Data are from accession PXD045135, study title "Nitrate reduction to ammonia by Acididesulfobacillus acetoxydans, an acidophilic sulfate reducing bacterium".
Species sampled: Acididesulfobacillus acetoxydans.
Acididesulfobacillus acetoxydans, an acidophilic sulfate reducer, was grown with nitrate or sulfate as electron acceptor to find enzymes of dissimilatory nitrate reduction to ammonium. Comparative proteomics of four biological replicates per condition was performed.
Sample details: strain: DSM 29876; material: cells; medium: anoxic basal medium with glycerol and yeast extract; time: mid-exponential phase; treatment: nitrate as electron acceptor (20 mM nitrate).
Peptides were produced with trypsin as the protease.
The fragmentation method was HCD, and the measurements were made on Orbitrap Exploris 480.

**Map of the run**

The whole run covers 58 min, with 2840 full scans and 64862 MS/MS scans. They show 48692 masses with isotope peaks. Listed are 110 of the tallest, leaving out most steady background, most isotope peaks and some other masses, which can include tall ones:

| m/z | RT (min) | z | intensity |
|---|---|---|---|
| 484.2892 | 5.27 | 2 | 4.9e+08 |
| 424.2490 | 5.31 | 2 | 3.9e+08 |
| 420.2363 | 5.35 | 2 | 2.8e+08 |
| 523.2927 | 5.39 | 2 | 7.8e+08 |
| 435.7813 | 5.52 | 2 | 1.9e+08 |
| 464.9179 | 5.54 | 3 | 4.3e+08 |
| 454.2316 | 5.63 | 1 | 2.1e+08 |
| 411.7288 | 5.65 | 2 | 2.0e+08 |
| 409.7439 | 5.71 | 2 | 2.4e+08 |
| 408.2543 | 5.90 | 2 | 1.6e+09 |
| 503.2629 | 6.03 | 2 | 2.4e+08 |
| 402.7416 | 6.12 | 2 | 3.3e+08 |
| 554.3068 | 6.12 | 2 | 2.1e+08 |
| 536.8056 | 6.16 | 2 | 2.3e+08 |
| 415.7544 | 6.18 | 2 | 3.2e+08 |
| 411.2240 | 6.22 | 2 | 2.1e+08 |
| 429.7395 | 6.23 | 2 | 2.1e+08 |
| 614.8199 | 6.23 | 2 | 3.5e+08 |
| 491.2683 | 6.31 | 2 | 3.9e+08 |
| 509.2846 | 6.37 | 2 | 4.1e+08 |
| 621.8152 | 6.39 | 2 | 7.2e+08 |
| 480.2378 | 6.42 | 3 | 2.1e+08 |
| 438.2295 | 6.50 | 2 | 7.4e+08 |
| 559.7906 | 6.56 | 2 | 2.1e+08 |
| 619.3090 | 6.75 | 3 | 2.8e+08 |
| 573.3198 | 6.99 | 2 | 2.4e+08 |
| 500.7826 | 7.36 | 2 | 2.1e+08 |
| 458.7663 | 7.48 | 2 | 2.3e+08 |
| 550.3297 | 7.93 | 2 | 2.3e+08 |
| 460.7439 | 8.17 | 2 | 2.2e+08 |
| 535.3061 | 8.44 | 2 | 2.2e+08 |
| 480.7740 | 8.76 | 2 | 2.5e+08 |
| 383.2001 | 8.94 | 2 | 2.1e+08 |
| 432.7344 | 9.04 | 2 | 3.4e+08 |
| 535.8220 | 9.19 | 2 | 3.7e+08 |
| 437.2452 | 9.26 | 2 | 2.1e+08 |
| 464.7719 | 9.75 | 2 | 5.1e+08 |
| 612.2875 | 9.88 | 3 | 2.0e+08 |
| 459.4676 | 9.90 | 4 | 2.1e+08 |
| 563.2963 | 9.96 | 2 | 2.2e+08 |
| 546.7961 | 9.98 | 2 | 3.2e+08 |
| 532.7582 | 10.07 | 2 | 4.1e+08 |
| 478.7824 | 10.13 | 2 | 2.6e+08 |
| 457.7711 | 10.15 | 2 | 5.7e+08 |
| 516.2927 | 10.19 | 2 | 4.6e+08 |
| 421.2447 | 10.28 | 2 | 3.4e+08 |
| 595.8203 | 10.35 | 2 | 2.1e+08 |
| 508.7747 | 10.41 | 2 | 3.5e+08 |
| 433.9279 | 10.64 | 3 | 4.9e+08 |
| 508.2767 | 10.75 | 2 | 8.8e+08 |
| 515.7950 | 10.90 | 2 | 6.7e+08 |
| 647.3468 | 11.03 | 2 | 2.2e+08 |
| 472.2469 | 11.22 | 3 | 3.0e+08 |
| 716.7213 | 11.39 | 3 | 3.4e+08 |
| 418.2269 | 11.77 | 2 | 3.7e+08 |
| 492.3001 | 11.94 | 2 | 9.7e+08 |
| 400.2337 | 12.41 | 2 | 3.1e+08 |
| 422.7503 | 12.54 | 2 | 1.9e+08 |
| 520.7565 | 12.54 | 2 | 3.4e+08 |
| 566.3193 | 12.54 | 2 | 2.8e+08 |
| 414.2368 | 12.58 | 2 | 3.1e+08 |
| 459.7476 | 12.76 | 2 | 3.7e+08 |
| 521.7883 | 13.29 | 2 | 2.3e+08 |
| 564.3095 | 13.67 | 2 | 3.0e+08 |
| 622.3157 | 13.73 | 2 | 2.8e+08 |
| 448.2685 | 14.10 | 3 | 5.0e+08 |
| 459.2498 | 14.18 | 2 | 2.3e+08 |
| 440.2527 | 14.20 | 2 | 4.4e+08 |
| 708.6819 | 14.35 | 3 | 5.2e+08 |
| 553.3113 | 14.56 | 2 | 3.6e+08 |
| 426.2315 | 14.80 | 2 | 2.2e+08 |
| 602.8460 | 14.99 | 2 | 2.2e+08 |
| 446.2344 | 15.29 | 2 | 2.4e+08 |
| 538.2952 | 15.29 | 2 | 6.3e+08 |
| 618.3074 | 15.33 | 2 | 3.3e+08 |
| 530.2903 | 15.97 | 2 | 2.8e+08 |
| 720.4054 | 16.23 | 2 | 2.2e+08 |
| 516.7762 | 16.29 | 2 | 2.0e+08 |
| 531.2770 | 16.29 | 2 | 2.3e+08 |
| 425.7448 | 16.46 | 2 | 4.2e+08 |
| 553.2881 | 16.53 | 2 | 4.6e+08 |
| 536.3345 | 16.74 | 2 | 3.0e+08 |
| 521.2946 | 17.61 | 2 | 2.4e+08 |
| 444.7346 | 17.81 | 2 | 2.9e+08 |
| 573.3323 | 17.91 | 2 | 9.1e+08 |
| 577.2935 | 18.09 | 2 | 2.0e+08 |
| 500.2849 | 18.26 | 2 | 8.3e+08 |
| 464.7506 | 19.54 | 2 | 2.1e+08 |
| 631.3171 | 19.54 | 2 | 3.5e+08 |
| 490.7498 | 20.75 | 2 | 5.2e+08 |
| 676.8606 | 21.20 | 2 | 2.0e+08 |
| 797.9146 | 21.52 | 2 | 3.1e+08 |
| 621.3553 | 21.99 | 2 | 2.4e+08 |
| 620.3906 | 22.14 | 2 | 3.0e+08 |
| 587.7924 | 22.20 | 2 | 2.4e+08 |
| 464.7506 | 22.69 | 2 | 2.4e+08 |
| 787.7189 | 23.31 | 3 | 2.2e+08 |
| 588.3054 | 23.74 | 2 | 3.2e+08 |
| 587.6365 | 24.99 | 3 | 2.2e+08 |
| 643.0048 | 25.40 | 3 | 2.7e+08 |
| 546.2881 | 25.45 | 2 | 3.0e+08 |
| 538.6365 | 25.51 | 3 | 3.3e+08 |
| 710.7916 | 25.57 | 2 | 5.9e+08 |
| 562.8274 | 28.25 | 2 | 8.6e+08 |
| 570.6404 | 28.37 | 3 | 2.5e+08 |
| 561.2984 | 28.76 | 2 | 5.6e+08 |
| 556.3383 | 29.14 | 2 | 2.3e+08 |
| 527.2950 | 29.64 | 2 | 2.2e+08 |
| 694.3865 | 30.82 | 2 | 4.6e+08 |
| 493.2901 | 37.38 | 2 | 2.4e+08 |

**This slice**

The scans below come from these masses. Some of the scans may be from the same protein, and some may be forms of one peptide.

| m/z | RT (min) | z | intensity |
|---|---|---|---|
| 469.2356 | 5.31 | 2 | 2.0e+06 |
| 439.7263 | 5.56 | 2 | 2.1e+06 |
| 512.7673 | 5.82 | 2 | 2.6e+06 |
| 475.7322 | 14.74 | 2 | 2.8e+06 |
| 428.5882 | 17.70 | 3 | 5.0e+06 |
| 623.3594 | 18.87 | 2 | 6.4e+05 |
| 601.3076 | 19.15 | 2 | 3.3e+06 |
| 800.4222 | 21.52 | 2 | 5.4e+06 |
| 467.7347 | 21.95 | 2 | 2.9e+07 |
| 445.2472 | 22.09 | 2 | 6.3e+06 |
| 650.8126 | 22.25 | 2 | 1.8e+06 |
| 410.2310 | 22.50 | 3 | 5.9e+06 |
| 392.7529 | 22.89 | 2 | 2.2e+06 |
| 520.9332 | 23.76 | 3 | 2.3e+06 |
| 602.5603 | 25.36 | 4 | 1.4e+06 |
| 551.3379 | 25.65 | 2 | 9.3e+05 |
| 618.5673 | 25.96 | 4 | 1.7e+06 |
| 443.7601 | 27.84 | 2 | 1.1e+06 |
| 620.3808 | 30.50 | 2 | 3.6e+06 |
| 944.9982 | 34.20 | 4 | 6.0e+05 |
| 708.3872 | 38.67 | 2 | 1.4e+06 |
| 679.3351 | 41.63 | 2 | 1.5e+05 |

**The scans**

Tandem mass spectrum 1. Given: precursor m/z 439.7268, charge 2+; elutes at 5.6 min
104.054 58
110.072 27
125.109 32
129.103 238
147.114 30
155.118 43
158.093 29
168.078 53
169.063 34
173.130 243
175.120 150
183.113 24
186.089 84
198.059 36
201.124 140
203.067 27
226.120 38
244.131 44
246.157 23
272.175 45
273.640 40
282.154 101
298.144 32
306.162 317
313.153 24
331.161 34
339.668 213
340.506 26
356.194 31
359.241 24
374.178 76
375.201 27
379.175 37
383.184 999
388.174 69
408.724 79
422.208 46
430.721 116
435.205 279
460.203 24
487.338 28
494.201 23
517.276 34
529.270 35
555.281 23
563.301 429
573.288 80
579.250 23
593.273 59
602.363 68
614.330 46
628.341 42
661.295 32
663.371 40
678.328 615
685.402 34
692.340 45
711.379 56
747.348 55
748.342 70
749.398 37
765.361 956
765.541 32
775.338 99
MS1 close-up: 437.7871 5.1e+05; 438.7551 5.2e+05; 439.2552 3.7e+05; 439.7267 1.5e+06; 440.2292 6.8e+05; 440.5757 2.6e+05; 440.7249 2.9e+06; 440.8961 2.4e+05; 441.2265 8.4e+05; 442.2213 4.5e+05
Sequences that fit: {"LSDKEMR": "99%"}
Source protein: ABC transporter (DEACI_1385, A0A8S0XWI3)
Peak annotations: 383.184 -> y_6^2+; 765.361 -> y_6; 678.328 -> y_5; 563.301 -> y_4; 306.162 -> y_2; 435.205 -> y_3; 173.130 -> a_2; 339.668 -> y_5^2+; 175.120 -> y_1; 201.124 -> b_2; 430.721 -> p-18^2+; 282.154 -> y_4^2+; 573.288 -> b_5; 374.178 -> y_6-18^2+; 104.054 -> M immonium; 747.348 -> y_6-18; 244.131 -> internal DK; 273.640 -> y_4-17^2+; 331.161 -> internal SDK; 298.144 -> b_3-18; 661.295 -> y_5-17; 158.093 -> y_1-17; 203.067 -> internal SD; 183.113 -> b_2-18; 313.153 -> internal SDK-18; 555.281 -> b_5-18
Further peaks fit a co-eluting peptide: MM(+15.99)DKIAR (2+), giving 246.157 -> y_2; 359.241 -> y_3; 487.338 -> y_4; 602.363 -> y_5; 749.398 -> y_6

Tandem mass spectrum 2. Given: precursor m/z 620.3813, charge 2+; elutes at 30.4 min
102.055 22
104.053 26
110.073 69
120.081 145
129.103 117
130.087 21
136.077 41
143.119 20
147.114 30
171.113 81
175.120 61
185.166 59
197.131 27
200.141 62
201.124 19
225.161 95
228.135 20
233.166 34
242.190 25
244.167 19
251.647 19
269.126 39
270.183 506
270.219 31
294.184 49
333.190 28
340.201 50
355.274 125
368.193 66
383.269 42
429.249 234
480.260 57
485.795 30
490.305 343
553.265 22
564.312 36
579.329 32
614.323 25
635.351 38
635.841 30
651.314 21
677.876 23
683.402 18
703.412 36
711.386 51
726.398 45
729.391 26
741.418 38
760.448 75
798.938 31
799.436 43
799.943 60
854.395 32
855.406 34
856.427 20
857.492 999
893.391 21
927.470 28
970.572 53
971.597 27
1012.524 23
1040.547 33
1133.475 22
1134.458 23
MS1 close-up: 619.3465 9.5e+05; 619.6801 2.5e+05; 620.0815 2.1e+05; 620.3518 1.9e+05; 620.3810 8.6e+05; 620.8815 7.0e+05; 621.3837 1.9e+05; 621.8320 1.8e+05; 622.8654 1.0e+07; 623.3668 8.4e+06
Sequences that fit: {"LGVIPGNVPVFK": "99%"}
Source protein: ABC transporter (DEACI_1385, A0A8S0XWI3)
Peak annotations: 857.492 -> y_8; 270.183 -> b_3; 490.305 -> y_4; 429.249 -> y_8^2+; 120.081 -> F immonium; 355.274 -> a_4; 129.103 -> y_1-18; 171.113 -> b_2; 760.448 -> y_7; 368.193 -> internal PGNV; 970.572 -> y_9; 294.184 -> y_2; 383.269 -> b_4; 269.126 -> internal PGN; 703.412 -> y_6; 147.114 -> y_1; 485.795 -> y_9^2+; 197.131 -> internal VP; 242.190 -> a_3; 130.087 -> y_1-17; 143.119 -> a_2

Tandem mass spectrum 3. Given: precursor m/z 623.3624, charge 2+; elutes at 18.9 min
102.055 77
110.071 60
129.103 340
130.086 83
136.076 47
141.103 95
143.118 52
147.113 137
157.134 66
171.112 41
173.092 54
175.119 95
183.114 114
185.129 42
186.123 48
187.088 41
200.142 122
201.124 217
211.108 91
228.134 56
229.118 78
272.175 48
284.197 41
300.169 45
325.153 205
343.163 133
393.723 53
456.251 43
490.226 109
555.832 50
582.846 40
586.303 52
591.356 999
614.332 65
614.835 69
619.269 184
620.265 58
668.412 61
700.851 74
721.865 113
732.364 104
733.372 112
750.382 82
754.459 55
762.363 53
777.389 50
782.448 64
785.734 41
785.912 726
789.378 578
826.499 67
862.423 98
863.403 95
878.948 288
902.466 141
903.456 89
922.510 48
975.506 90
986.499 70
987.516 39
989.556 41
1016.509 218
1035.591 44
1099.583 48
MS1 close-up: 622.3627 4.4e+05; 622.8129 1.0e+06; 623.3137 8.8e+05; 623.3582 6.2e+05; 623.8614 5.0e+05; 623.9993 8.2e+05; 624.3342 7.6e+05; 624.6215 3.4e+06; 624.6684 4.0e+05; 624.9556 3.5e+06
Sequences that fit: {"AIRDIVNM(+15.99)GLK": "90%"}
Source protein: 2-isopropylmalate synthase 2 (DEACI_2848, A0A8S0VXX2)
Peak annotations: 129.103 -> y_1-18; 147.113 -> y_1; 130.086 -> y_1-17; 986.499 -> b_9; 614.835 -> p-17^2+; 157.134 -> a_2; 614.332 -> p-18^2+; 782.448 -> b_7; 668.412 -> b_6; 1099.583 -> b_10; 922.510 -> b_9-64; 1035.591 -> b_10-64; 456.251 -> b_4; 185.129 -> b_2

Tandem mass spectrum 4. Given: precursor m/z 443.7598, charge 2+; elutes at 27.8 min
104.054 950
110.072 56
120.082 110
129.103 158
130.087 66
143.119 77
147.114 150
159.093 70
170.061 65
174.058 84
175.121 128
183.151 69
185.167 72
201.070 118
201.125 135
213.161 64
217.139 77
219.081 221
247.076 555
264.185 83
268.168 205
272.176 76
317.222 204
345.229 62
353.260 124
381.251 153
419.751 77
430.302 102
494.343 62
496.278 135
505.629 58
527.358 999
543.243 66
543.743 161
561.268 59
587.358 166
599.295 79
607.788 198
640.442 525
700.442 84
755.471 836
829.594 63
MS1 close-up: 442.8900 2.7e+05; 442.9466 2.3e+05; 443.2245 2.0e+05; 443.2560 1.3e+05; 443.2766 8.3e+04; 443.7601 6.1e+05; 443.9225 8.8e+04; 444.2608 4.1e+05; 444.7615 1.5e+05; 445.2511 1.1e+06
Sequences that fit: {"MDLPLGIK": "99%"}
Source protein: Thioesterase superfamily (DEACI_1716, A0A8S0VWN6)
Peak annotations: 527.358 -> y_5; 104.054 -> M immonium; 755.471 -> y_7; 247.076 -> b_2; 640.442 -> y_6; 219.081 -> a_2; 268.168 -> internal PLG; 317.222 -> y_3; 129.103 -> y_1-18; 381.251 -> internal LPLG; 147.114 -> y_1; 430.302 -> y_4; 264.185 -> y_5^2+; 130.087 -> y_1-17

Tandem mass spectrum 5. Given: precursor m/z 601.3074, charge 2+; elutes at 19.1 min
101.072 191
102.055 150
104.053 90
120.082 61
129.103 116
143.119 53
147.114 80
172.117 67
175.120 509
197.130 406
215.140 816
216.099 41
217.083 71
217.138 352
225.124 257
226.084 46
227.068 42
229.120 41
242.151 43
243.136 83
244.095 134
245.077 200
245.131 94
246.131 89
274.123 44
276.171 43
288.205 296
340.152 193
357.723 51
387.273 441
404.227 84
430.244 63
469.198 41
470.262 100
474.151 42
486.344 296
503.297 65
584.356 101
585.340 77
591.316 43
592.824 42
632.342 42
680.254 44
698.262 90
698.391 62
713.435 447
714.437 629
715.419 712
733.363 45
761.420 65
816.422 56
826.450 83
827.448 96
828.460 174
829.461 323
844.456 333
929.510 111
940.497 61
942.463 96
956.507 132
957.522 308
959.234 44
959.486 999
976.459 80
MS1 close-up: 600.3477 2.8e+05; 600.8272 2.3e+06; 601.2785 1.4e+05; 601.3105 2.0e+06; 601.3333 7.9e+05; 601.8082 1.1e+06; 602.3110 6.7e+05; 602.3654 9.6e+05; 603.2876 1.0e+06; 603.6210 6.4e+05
Sequences that fit: {"ELDENDVVIR": "99%"}
Source protein: Isoprenyl transferase (DEACI_1765, A0A8S0X6I5)
Peak annotations: 959.486 -> y_8; 215.140 -> a_2; 715.419 -> y_6; 175.120 -> y_1; 387.273 -> y_3; 844.456 -> y_7; 486.344 -> y_4; 288.205 -> y_2; 225.124 -> b_2-18; 245.077 -> internal DE; 340.152 -> b_3-18; 102.055 -> a_1; 244.095 -> internal EN; 942.463 -> y_8-17; 698.262 -> b_6-18; 826.450 -> y_7-18; 243.136 -> b_2; 217.083 -> internal DE-28; 698.391 -> y_6-17; 226.084 -> internal EN-18; 474.151 -> internal DEND; 227.068 -> internal DE-18; 469.198 -> b_4-18; 229.120 -> internal LD; 216.099 -> internal EN-28
Further peaks fit a co-eluting peptide: MLQDPIVTQR (2+), giving 404.227 -> y_3; 503.297 -> y_4; 713.435 -> y_6; 828.460 -> y_7

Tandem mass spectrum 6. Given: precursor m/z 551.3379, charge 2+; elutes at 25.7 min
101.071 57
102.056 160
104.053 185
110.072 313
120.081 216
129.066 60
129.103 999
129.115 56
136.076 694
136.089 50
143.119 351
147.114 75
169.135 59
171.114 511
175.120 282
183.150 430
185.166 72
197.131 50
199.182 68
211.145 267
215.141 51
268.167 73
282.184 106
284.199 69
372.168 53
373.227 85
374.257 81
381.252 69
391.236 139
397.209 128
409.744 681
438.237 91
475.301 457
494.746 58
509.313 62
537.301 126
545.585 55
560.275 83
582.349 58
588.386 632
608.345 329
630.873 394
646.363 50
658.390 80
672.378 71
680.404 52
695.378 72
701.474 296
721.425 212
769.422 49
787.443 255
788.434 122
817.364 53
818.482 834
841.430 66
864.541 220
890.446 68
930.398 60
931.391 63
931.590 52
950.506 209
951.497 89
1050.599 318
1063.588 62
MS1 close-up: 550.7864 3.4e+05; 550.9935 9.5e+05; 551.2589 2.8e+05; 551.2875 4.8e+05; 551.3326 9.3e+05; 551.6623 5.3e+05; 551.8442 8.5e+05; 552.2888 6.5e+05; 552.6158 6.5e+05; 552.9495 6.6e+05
Sequences that fit: {"AVLPLAVQYK": "99%"}
Source protein: Methyltetrahydrofolate:corrinoid/iron-sulfur protein methyltransferase (DEACI_1617, A0A8S0XDE0)
Peak annotations: 129.103 -> y_1-18; 818.482 -> y_7; 136.076 -> Y immonium; 409.744 -> y_7^2+; 171.114 -> b_2; 143.119 -> a_2; 608.345 -> y_5; 721.425 -> y_6; 537.301 -> y_4; 282.184 -> internal PLA; 438.237 -> y_3; 147.114 -> y_1; 672.378 -> internal PLAVQY; 381.252 -> b_4; 284.199 -> b_3; 509.313 -> internal PLAVQ; 101.071 -> Q immonium
Further peaks fit a co-eluting peptide: KYVPLGEYLLTAKR (3+), giving 175.120 -> y_1; 391.236 -> b_3; 475.301 -> y_4; 588.386 -> y_5; 701.474 -> y_6; 787.443 -> b_7; 864.541 -> y_7; 950.506 -> b_8; 1050.599 -> y_9; 1063.588 -> b_9

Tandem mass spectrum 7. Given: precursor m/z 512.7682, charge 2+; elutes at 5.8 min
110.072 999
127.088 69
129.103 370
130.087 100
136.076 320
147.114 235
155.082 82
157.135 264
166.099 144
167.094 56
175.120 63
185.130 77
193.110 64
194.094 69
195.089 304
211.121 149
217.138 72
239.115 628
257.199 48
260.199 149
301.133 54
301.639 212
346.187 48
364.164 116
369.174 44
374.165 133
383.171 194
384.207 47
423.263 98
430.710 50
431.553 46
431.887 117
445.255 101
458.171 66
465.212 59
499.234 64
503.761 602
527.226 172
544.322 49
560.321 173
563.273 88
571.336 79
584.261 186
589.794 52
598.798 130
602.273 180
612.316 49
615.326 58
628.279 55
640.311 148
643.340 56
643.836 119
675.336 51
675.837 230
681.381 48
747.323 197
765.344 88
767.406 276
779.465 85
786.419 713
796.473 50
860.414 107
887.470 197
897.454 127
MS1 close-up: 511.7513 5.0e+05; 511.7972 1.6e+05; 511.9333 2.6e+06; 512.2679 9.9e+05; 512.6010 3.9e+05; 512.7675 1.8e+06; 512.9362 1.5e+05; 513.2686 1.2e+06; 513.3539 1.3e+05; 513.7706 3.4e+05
Sequences that fit: {"HTPEHYIK": "99%"}
Source protein: NAD dependent epimerase/dehydratase family (DEACI_2078, A0A8S0X7A8)
Peak annotations: 110.072 -> H immonium; 786.419 -> y_6; 239.115 -> b_2; 503.761 -> p-18^2+; 129.103 -> y_1-18; 136.076 -> Y immonium; 147.114 -> y_1; 301.639 -> b_5^2+; 887.470 -> y_7; 747.323 -> b_6-18; 383.171 -> b_6^2+; 584.261 -> b_5-18; 602.273 -> b_5; 560.321 -> y_4; 527.226 -> internal PEHY; 211.121 -> a_2; 260.199 -> y_2; 640.311 -> internal PEHYI; 374.165 -> b_6-18^2+; 364.164 -> internal PEH; 860.414 -> b_7-18; 130.087 -> y_1-17; 423.263 -> y_3; 465.212 -> b_4; 301.133 -> internal HY; 430.710 -> b_7-18^2+

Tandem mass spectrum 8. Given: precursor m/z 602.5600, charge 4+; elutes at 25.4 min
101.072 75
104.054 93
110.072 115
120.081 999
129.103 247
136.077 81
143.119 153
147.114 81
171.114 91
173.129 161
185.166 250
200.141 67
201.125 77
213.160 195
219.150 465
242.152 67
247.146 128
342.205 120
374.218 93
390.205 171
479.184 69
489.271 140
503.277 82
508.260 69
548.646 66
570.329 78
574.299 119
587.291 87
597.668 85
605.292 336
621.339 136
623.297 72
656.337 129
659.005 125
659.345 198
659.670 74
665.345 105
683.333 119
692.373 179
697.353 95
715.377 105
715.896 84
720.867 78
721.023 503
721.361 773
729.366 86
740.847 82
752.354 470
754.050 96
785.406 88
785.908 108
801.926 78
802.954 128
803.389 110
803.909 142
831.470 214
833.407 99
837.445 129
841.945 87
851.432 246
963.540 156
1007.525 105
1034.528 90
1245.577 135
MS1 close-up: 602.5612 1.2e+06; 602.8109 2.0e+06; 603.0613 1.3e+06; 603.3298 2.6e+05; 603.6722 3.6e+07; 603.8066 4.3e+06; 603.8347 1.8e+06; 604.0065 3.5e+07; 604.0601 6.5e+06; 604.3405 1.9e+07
Sequences that fit: {"IVDTTLRDGEQTAGVVFSNQEK": "90%"}
Source protein: 2-isopropylmalate synthase 2 (DEACI_2848, A0A8S0VXX2)
Peak annotations: 120.081 -> F immonium; 752.354 -> y_6; 605.292 -> y_5; 185.166 -> a_2; 129.103 -> y_1-18; 851.432 -> y_7; 213.160 -> b_2; 656.337 -> b_12-18^2+; 665.345 -> b_12^2+; 1007.525 -> y_9; 833.407 -> y_7-18; 587.291 -> y_5-18; 729.366 -> b_14^2+; 147.114 -> y_1; 720.867 -> b_14-17^2+; 101.072 -> Q immonium

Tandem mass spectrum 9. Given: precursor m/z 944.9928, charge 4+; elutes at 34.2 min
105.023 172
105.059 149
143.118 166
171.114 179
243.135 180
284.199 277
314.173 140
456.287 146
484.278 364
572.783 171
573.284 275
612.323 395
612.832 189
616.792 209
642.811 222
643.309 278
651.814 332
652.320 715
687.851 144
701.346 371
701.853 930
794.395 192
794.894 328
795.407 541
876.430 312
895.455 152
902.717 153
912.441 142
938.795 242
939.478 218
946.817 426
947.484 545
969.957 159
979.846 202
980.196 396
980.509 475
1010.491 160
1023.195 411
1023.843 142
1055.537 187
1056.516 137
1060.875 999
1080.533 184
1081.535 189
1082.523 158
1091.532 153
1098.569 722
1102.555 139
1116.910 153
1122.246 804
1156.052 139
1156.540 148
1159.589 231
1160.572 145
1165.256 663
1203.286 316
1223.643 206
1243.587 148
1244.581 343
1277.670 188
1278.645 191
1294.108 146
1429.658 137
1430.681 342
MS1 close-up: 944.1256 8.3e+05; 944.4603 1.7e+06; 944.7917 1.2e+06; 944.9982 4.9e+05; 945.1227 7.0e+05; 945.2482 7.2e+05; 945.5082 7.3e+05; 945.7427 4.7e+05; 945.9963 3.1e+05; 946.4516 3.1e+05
Sequences that fit: {"GLLEAINEVGGSYARPLYGPARPGDIRDSYLSNQK": "90%"}
Source protein: NAD dependent epimerase/dehydratase family (DEACI_2078, A0A8S0X7A8)
Peak annotations: 1060.875 -> y_29^3+; 1122.246 -> y_31^3+; 1098.569 -> y_30^3+; 1165.256 -> y_32^3+; 946.817 -> y_26^3+; 980.196 -> b_28^3+; 612.323 -> y_10^2+; 484.278 -> b_5; 284.199 -> b_3; 1223.643 -> y_10; 979.846 -> y_27^3+; 1277.670 -> b_25^2+; 171.114 -> b_2; 143.118 -> a_2; 1010.491 -> y_18-17^2+; 456.287 -> a_5; 314.173 -> internal LEA

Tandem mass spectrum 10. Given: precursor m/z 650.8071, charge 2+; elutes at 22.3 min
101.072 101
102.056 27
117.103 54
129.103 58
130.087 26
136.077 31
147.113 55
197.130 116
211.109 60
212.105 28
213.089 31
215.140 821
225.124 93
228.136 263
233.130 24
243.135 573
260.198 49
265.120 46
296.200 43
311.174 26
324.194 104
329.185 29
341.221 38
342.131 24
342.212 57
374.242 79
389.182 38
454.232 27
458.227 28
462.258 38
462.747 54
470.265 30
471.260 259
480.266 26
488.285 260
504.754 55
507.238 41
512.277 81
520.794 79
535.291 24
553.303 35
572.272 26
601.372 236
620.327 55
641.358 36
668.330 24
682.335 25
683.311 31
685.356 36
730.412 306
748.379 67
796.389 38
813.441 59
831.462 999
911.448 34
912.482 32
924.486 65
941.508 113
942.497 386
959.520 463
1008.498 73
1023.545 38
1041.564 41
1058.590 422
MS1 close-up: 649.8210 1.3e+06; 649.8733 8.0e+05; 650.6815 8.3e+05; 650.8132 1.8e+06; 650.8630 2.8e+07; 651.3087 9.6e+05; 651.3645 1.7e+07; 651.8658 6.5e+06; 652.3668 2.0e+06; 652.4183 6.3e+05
Sequences that fit: {"EYPYQLSGGMR": "90%"}
Source protein: ABC transporter (DEACI_1385, A0A8S0XWI3)
Peak annotations: 101.072 -> Q immonium; 1008.498 -> y_9; 748.379 -> y_7; 620.327 -> y_6; 504.754 -> y_9^2+; 265.120 -> a_2; 507.238 -> y_5; 911.448 -> y_8; 136.077 -> Y immonium; 102.056 -> a_1
Further peaks fit a co-eluting peptide: EIVQTEINNLK (2+), giving 147.113 -> y_1; 243.135 -> b_2; 260.198 -> y_2; 374.242 -> y_3; 470.265 -> b_4; 488.285 -> y_4; 601.372 -> y_5; 730.412 -> y_6; 813.441 -> b_7; 831.462 -> y_7; 959.520 -> y_8; 1058.590 -> y_9

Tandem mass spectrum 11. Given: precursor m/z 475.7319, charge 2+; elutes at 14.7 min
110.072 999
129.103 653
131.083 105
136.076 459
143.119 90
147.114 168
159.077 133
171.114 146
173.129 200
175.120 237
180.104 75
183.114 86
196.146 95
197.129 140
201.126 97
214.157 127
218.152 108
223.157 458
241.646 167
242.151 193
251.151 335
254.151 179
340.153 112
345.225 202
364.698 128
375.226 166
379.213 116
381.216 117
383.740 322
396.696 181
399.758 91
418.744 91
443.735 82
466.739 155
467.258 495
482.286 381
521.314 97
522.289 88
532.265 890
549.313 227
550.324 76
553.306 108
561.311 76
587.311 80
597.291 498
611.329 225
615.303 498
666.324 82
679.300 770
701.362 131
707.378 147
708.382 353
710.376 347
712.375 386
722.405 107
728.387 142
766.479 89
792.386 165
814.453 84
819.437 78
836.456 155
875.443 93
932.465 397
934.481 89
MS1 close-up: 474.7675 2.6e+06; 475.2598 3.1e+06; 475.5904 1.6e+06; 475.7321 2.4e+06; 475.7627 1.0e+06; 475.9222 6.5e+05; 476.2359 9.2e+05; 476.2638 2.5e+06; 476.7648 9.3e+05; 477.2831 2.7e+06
Sequences that fit: {"ASIM(+15.99)GWNR": "98%"}
Source protein: 2-isopropylmalate synthase 2 (DEACI_2848, A0A8S0VXX2)
Peak annotations: 532.265 -> y_4; 679.300 -> y_5; 615.303 -> y_5-64; 175.120 -> y_1; 396.696 -> y_6^2+; 254.151 -> b_3-18; 792.386 -> y_6; 728.387 -> y_6-64; 159.077 -> b_2; 364.698 -> y_6-64^2+; 340.153 -> y_5^2+; 131.083 -> a_2; 443.735 -> p-64^2+
Further peaks fit a co-eluting peptide: HLGAIGYTEHGLR (3+), giving 251.151 -> b_2; 345.225 -> y_3; 379.213 -> b_4; 482.286 -> y_4; 549.313 -> b_6; 611.329 -> y_5; 712.375 -> y_6; 875.443 -> y_7; 932.465 -> y_8

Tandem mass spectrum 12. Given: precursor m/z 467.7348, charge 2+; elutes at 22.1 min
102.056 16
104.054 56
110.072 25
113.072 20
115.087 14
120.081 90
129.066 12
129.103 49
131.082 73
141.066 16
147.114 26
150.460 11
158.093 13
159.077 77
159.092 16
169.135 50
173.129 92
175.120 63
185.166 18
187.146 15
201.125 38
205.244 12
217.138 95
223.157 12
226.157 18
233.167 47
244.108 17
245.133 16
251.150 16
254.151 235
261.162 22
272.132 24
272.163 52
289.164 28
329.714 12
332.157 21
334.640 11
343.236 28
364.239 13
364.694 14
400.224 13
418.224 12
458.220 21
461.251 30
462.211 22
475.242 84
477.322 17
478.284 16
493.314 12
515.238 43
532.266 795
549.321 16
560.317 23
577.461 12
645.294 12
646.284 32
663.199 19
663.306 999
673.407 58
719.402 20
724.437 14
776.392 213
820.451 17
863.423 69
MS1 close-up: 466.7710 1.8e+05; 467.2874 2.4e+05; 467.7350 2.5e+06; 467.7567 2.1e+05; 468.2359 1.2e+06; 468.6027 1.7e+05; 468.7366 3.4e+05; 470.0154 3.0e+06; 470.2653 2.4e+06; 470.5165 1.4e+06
Relative to scan 11, this peptide measures about 15.99 Da lighter. Shared peaks include scan 11's b_2, y_1 and y_4. Moved by the same mass, divided by the ion's charge: scan 11's y_5 to 663.306, y_5^2+ to 332.157, y_6 to 776.392.
Sequences that fit: {"ASIMGWNR": "99%"}
Source protein: 2-isopropylmalate synthase 2 (DEACI_2848, A0A8S0VXX2)
Peak annotations: 663.306 -> y_5; 532.266 -> y_4; 254.151 -> b_3-18; 776.392 -> y_6; 217.138 -> internal IM-28; 173.129 -> internal SI-28; 475.242 -> y_3; 159.077 -> b_2; 131.082 -> a_2; 863.423 -> y_7; 175.120 -> y_1; 104.054 -> M immonium; 272.163 -> b_3; 515.238 -> y_4-17; 201.125 -> internal SI; 646.284 -> y_5-17; 289.164 -> y_2; 332.157 -> y_5^2+; 458.220 -> y_3-17; 244.108 -> internal GW; 141.066 -> b_2-18; 159.092 -> W immonium; 245.133 -> internal IM; 158.093 -> y_1-17

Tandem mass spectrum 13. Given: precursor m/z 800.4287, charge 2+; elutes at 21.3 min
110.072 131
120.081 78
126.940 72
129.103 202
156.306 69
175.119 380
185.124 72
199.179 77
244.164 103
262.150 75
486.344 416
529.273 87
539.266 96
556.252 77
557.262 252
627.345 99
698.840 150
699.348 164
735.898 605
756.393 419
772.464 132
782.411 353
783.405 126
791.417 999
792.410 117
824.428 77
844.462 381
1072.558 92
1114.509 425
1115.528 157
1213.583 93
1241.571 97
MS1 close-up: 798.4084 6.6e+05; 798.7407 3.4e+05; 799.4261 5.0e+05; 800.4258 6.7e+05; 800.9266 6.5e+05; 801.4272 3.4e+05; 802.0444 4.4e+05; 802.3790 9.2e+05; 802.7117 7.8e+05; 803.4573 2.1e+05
Against scan 5, this peptide measures about 398.24 Da heavier. Shared peaks include scan 5's y_1, y_4 and y_7.
Sequences that fit: {"ELRELDENDVVIR": "99%"}
Source protein: Isoprenyl transferase (DEACI_1765, A0A8S0X6I5)
Peak annotations: 791.417 -> p-18^2+; 735.898 -> y_12^2+; 1114.509 -> b_9; 756.393 -> b_6; 486.344 -> y_4; 844.462 -> y_7; 175.119 -> y_1; 1213.583 -> b_10; 1072.558 -> y_9

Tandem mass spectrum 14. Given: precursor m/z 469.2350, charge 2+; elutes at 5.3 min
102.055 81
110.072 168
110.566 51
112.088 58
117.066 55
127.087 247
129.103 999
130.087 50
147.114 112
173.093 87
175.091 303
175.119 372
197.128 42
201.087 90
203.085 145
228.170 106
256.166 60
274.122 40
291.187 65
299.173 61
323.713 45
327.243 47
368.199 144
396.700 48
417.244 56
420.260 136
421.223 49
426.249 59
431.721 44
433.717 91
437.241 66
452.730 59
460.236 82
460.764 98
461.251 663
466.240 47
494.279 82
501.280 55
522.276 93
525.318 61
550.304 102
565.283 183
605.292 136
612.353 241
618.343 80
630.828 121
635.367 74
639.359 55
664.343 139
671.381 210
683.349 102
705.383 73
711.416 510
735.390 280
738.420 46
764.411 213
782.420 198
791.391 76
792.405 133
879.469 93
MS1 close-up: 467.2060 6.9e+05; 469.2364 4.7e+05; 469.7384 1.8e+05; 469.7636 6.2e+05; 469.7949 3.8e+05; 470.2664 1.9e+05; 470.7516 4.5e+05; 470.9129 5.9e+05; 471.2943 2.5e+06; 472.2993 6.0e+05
Sequences that fit: {"AMAVDM(+15.99)KR": "98%"}
Source protein: 2-isopropylmalate synthase 2 (DEACI_2848, A0A8S0VXX2)
Peak annotations: 175.119 -> y_1; 175.091 -> a_2; 735.390 -> y_6; 671.381 -> y_6-64; 565.283 -> y_4; 203.085 -> b_2; 368.199 -> y_6^2+; 664.343 -> y_5; 433.717 -> y_7^2+; 460.236 -> p-18^2+; 112.088 -> R-17 immonium; 501.280 -> y_4-64; 274.122 -> b_3

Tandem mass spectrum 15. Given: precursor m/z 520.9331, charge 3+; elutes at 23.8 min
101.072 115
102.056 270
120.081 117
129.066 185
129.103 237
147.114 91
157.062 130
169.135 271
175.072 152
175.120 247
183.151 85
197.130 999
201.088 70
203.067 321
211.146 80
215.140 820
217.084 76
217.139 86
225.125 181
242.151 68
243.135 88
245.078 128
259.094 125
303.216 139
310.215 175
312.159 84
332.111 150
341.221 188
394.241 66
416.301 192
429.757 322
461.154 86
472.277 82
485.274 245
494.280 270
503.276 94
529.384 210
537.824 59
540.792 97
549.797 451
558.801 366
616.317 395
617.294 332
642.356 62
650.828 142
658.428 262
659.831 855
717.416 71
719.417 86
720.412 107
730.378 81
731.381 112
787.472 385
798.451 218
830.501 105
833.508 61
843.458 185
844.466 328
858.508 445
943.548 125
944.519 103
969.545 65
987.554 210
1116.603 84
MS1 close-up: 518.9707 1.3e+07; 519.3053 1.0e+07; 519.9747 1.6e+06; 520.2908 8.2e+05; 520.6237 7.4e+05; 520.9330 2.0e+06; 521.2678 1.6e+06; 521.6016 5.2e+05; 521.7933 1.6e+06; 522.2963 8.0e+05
Sequences that fit: {"EISDEEAEELLKR": "99%"}
Source protein: 2-isopropylmalate synthase 2 (DEACI_2848, A0A8S0VXX2)
Peak annotations: 659.831 -> y_11^2+; 215.140 -> a_2; 549.797 -> y_9-18^2+; 858.508 -> y_7; 616.317 -> y_10^2+; 787.472 -> y_6; 558.801 -> y_9^2+; 429.757 -> y_7^2+; 203.067 -> internal SD; 494.280 -> y_8^2+; 102.056 -> a_1; 658.428 -> y_5; 175.120 -> y_1; 485.274 -> y_8-18^2+; 529.384 -> y_4; 987.554 -> y_8; 416.301 -> y_3; 225.125 -> b_2-18; 175.072 -> internal SD-28; 332.111 -> internal SDE; 650.828 -> y_11-18^2+; 303.216 -> y_2; 245.078 -> internal DE; 259.094 -> internal EE; 243.135 -> b_2; 461.154 -> internal SDEE; 1116.603 -> y_9; 312.159 -> b_3-18; 217.084 -> internal DE-28; 201.088 -> internal EA; 394.241 -> y_6^2+; 969.545 -> y_8-18

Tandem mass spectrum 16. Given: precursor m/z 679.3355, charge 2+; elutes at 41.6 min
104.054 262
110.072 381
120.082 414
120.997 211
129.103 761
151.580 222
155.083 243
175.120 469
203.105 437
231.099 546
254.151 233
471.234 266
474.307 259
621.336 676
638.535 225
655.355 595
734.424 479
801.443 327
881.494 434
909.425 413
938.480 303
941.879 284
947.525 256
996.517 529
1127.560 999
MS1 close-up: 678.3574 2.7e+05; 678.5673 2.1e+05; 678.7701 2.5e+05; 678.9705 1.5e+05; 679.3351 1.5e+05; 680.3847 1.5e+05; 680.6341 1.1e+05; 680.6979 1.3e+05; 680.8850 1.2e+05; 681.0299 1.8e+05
Sequences that fit: {"TEMDFLVEFAR": "90%"}
Source protein: 2-isopropylmalate synthase 2 (DEACI_2848, A0A8S0VXX2)
Peak annotations: 1127.560 -> y_9; 621.336 -> y_5; 231.099 -> b_2; 996.517 -> y_8; 734.424 -> y_6; 175.120 -> y_1; 203.105 -> a_2; 881.494 -> y_7; 120.082 -> F immonium; 104.054 -> M immonium

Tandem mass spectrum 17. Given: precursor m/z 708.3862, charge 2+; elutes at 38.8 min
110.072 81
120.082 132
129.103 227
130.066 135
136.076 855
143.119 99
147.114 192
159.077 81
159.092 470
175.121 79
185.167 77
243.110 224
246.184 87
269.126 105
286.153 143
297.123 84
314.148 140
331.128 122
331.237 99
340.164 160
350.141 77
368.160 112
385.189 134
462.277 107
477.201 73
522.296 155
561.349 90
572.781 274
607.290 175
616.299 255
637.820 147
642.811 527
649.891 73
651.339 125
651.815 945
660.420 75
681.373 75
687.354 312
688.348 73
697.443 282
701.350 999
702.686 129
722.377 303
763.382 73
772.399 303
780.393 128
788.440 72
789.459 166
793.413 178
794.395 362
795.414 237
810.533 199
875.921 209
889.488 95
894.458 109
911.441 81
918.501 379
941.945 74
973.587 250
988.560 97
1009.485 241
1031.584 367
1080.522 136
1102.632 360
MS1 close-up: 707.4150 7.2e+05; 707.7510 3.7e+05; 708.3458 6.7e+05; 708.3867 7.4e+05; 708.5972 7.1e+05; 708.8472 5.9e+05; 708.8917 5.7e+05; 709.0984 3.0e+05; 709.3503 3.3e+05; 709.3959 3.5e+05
Sequences that fit: {"AGNAALEEVVMALK": "99%"}
Source protein: 2-isopropylmalate synthase 2 (DEACI_2848, A0A8S0VXX2)
Peak annotations: 918.501 -> y_8; 1031.584 -> y_9; 1102.632 -> y_10; 129.103 -> y_1-18; 243.110 -> b_3; 147.114 -> y_1; 789.459 -> y_7; 286.153 -> a_4; 314.148 -> b_4; 385.189 -> b_5; 368.160 -> b_5-17; 462.277 -> y_4; 331.237 -> y_3; 561.349 -> y_5; 297.123 -> b_4-17; 660.420 -> y_6
Further peaks fit a co-eluting peptide: AGGRIPENPHDSAVWYADTAAEFEVK (4+), giving 246.184 -> y_2; 522.296 -> y_4; 651.339 -> y_5; 681.373 -> b_7; 722.377 -> y_6; 793.413 -> y_7; 795.414 -> b_8; 894.458 -> y_8; 1009.485 -> y_9; 1080.522 -> y_10

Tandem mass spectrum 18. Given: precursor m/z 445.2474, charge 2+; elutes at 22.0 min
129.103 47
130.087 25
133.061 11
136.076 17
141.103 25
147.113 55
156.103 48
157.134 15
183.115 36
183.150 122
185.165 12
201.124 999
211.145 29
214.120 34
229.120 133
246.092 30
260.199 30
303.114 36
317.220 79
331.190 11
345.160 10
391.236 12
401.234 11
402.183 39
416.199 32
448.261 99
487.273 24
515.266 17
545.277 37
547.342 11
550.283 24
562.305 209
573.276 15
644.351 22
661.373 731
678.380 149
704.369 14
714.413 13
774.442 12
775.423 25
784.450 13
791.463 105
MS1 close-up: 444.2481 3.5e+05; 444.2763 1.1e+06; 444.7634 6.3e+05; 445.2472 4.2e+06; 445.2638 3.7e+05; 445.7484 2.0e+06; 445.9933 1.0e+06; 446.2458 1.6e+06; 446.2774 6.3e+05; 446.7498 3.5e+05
Sequences that fit: {"DIVNMGLK": "99%"}
Source protein: 2-isopropylmalate synthase 2 (DEACI_2848, A0A8S0VXX2)
Peak annotations: 201.124 -> a_2; 661.373 -> y_6; 562.305 -> y_5; 229.120 -> b_2; 448.261 -> y_4; 317.220 -> y_3; 147.113 -> y_1; 129.103 -> y_1-18; 402.183 -> internal VNMG; 545.277 -> y_5-17; 303.114 -> internal NMG; 214.120 -> internal VN; 416.199 -> internal NMGL; 260.199 -> y_2; 246.092 -> internal NM; 130.087 -> y_1-17; 644.351 -> y_6-17; 573.276 -> b_5; 331.190 -> y_6^2+; 345.160 -> internal VNM

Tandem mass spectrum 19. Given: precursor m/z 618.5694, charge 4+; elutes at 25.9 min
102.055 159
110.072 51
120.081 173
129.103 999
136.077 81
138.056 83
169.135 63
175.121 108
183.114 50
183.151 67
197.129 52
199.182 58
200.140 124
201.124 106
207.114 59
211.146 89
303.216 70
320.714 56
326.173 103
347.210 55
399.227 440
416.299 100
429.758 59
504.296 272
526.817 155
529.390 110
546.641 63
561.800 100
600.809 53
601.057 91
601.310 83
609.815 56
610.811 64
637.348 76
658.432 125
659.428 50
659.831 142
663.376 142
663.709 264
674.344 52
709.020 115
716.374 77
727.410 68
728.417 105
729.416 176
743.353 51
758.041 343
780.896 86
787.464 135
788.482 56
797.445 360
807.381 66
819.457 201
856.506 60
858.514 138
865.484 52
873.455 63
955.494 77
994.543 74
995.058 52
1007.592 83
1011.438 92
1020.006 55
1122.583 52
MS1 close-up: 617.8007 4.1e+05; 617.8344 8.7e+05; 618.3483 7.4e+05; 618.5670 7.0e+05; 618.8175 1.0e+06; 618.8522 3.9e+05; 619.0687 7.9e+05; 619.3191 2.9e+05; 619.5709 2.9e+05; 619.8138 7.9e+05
Compared with scan 15, this peptide measures about 910.47 Da heavier. The peaks in common include that scan's y_2, y_3, y_4, y_5, y_6, y_7, y_7^2+ and y_11^2+.
Sequences that fit: {"AKFSEYGKEISDEEAEELLKR": "99%"}
Source protein: 2-isopropylmalate synthase 2 (DEACI_2848, A0A8S0VXX2)
Peak annotations: 758.041 -> y_19^3+; 120.081 -> F immonium; 102.055 -> E immonium; 659.831 -> y_11^2+; 858.514 -> y_7; 787.464 -> y_6; 658.432 -> y_5; 200.140 -> b_2; 709.020 -> y_18^3+; 529.390 -> y_4; 175.121 -> y_1; 416.299 -> y_3; 601.057 -> y_20^4+ 13C; 780.896 -> y_13^2+; 601.310 -> y_20^4+ 13C2; 136.077 -> Y immonium; 716.374 -> y_12^2+; 303.216 -> y_2; 807.381 -> b_14^2+; 873.455 -> y_15^2+; 429.758 -> y_7^2+; 320.714 -> y_5-18^2+; 347.210 -> b_3; 600.809 -> y_20^4+; 183.114 -> b_2-17

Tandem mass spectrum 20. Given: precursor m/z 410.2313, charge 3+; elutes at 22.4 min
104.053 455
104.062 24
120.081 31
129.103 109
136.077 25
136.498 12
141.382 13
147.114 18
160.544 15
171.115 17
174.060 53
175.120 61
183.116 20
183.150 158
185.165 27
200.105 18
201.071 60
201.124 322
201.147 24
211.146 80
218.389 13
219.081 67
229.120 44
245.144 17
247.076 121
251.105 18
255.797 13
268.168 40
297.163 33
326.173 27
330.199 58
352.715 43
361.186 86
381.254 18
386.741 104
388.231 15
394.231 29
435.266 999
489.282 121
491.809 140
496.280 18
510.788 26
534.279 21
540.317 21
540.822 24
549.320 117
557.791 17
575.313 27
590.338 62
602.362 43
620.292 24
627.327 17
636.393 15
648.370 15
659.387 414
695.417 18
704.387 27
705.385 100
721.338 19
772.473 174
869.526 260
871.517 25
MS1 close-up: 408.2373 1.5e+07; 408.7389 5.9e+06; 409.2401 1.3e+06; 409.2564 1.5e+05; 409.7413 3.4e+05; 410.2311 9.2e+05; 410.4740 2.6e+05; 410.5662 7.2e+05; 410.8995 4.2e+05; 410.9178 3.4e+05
Relative to scan 4, this peptide measures about 342.17 Da heavier. Recurring here: that scan's b_2. Moved by the same mass, divided by the ion's charge: scan 4's y_1 to 489.282 (y_4 here), y_3 to 659.387 (y_6 here), y_4 to 772.473 (y_7 here), y_5 to 869.526 (y_8 here), y_5^2+ to 435.266 (y_8^2+ here).
Sequences that fit: {"MDLPLGIKGER": "99%"}
Source protein: Thioesterase superfamily (DEACI_1716, A0A8S0VWN6)
Peak annotations: 435.266 -> y_8^2+; 104.053 -> M immonium; 659.387 -> y_6; 201.124 -> internal DL-28; 869.526 -> y_8; 772.473 -> y_7; 183.150 -> internal LP-28; 491.809 -> y_9^2+; 247.076 -> b_2; 489.282 -> y_4; 549.320 -> y_10^2+; 386.741 -> y_7^2+; 361.186 -> y_3; 211.146 -> internal LP; 219.081 -> a_2; 175.120 -> y_1; 330.199 -> y_6^2+; 229.120 -> internal DL; 602.362 -> y_5; 268.168 -> internal PLG; 326.173 -> internal DLP; 540.822 -> y_10-18^2+ 13C; 540.317 -> y_10-18^2+; 381.254 -> internal LPLG; 245.144 -> y_4^2+; 627.327 -> b_6; 171.115 -> internal LG

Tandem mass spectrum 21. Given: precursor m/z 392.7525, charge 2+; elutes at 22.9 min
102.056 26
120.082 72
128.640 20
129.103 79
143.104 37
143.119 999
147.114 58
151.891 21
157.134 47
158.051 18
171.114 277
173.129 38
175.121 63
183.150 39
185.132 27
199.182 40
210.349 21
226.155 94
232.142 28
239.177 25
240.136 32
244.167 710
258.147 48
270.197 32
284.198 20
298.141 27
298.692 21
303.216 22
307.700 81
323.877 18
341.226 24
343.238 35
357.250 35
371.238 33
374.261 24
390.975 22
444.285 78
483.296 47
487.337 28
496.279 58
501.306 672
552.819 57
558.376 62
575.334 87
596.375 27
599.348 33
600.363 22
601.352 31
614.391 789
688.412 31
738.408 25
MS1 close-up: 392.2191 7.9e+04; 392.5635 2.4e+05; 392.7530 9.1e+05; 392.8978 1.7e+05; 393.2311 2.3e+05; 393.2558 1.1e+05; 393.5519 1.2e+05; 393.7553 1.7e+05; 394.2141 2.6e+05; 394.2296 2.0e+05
Sequences that fit: {"GLLGSLPK": "99%"}
Source protein: ABC transporter (DEACI_1385, A0A8S0XWI3)
Peak annotations: 143.119 -> a_2; 614.391 -> y_6; 244.167 -> y_2; 501.306 -> y_5; 171.114 -> b_2; 226.155 -> y_2-18; 307.700 -> y_6^2+; 129.103 -> y_1-18; 444.285 -> y_4; 147.114 -> y_1; 258.147 -> internal LGS; 483.296 -> y_5-18; 357.250 -> y_3; 240.136 -> internal LGS-18; 596.375 -> y_6-18; 298.692 -> y_6-18^2+; 284.198 -> b_3

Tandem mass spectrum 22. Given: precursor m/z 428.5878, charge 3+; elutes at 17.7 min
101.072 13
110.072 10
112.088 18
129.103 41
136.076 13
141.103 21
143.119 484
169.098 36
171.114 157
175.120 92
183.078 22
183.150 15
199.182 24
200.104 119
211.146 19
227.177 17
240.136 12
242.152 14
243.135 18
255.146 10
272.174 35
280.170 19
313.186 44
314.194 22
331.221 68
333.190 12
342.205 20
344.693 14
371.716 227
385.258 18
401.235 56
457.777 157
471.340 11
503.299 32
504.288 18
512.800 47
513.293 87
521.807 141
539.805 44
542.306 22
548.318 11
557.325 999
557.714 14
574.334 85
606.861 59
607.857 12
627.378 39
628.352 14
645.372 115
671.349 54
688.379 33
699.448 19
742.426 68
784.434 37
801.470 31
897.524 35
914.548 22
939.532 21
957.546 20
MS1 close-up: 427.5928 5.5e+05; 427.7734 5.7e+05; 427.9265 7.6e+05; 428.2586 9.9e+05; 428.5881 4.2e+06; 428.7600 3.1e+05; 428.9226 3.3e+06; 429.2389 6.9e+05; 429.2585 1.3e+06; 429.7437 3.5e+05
Sequences that fit: {"AVAQLIEVERR": "99%"}
Source protein: Thioesterase superfamily (DEACI_1716, A0A8S0VWN6)
Peak annotations: 557.325 -> y_9^2+; 143.119 -> a_2; 171.114 -> b_2; 457.777 -> y_7^2+; 521.807 -> y_8^2+; 200.104 -> internal AQ; 175.120 -> y_1; 513.293 -> y_8-17^2+; 331.221 -> y_2; 606.861 -> y_10^2+; 401.235 -> y_6^2+; 671.349 -> y_5-17; 512.800 -> y_8-18^2+; 784.434 -> y_6-17; 897.524 -> y_7-17; 688.379 -> y_5; 801.470 -> y_6; 199.182 -> internal LI-28; 914.548 -> y_7; 314.194 -> y_2-17; 542.306 -> y_4-17; 342.205 -> internal IEV; 280.170 -> y_4^2+; 112.088 -> R-17 immonium; 243.135 -> internal IE; 227.177 -> internal LI; 344.693 -> y_5^2+; 242.152 -> b_3; 101.072 -> Q immonium; 548.318 -> y_9-18^2+

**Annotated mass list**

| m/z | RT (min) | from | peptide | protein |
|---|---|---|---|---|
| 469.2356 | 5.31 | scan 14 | AMAVDM(+15.99)KR | 2-isopropylmalate synthase 2 (A0A8S0VXX2) |
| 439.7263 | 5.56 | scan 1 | LSDKEMR | ABC transporter (A0A8S0XWI3) |
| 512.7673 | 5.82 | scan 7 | HTPEHYIK | NAD dependent epimerase/dehydratase family (A0A8S0X7A8) |
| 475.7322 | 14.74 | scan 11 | ASIM(+15.99)GWNR | 2-isopropylmalate synthase 2 (A0A8S0VXX2) |
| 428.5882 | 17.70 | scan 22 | AVAQLIEVERR | Thioesterase superfamily (A0A8S0VWN6) |
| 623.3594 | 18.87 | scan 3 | AIRDIVNM(+15.99)GLK | 2-isopropylmalate synthase 2 (A0A8S0VXX2) |
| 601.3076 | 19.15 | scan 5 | ELDENDVVIR | Isoprenyl transferase (A0A8S0X6I5) |
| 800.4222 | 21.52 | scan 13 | ELRELDENDVVIR | Isoprenyl transferase (A0A8S0X6I5) |
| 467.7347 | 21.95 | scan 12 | ASIMGWNR | 2-isopropylmalate synthase 2 (A0A8S0VXX2) |
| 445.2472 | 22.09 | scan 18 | DIVNMGLK | 2-isopropylmalate synthase 2 (A0A8S0VXX2) |
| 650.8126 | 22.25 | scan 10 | EYPYQLSGGMR | ABC transporter (A0A8S0XWI3) |
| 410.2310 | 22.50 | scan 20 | MDLPLGIKGER | Thioesterase superfamily (A0A8S0VWN6) |
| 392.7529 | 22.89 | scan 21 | GLLGSLPK | ABC transporter (A0A8S0XWI3) |
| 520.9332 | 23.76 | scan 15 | EISDEEAEELLKR | 2-isopropylmalate synthase 2 (A0A8S0VXX2) |
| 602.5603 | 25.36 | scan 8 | IVDTTLRDGEQTAGVVFSNQEK | 2-isopropylmalate synthase 2 (A0A8S0VXX2) |
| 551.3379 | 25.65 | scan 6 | AVLPLAVQYK | Methyltetrahydrofolate:corrinoid/iron-sulfur protein methyltransferase (A0A8S0XDE0) |
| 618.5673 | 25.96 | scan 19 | AKFSEYGKEISDEEAEELLKR | 2-isopropylmalate synthase 2 (A0A8S0VXX2) |
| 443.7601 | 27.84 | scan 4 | MDLPLGIK | Thioesterase superfamily (A0A8S0VWN6) |
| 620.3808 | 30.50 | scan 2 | LGVIPGNVPVFK | ABC transporter (A0A8S0XWI3) |
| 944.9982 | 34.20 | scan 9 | GLLEAINEVGGSYARPLYGPARPGDIRDSYLSNQK | NAD dependent epimerase/dehydratase family (A0A8S0X7A8) |
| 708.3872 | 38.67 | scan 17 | AGNAALEEVVMALK | 2-isopropylmalate synthase 2 (A0A8S0VXX2) |
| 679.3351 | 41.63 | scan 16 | TEMDFLVEFAR | 2-isopropylmalate synthase 2 (A0A8S0VXX2) |

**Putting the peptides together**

- Scans 1, 2, 10 and 21: 4 peptides of ABC transporter (DEACI_1385, A0A8S0XWI3). These scans cover residues 81-87, 152-162, 255-262 and 270-281 of its 338 residues.
- Scans 3, 8, 11, 12, 14, 15, 16, 17, 18 and 19: 9 peptides of 2-isopropylmalate synthase 2 (DEACI_2848, A0A8S0VXX2). These scans cover residues 41-62, 91-109, 176-186, 262-275, 361-381 and 384-391 of its 409 residues.
- Scans 4, 20 and 22: 3 peptides of Thioesterase superfamily (DEACI_1716, A0A8S0VWN6). These scans cover residues 2-12 and 78-88 of its 132 residues.
- Scans 5 and 13: 2 peptides of Isoprenyl transferase (DEACI_1765, A0A8S0X6I5). These scans cover residues 101-113 of its 254 residues.
- Scans 7 and 9: 2 peptides of NAD dependent epimerase/dehydratase family (DEACI_2078, A0A8S0X7A8). These scans cover residues 146-153 and 244-278 of its 319 residues.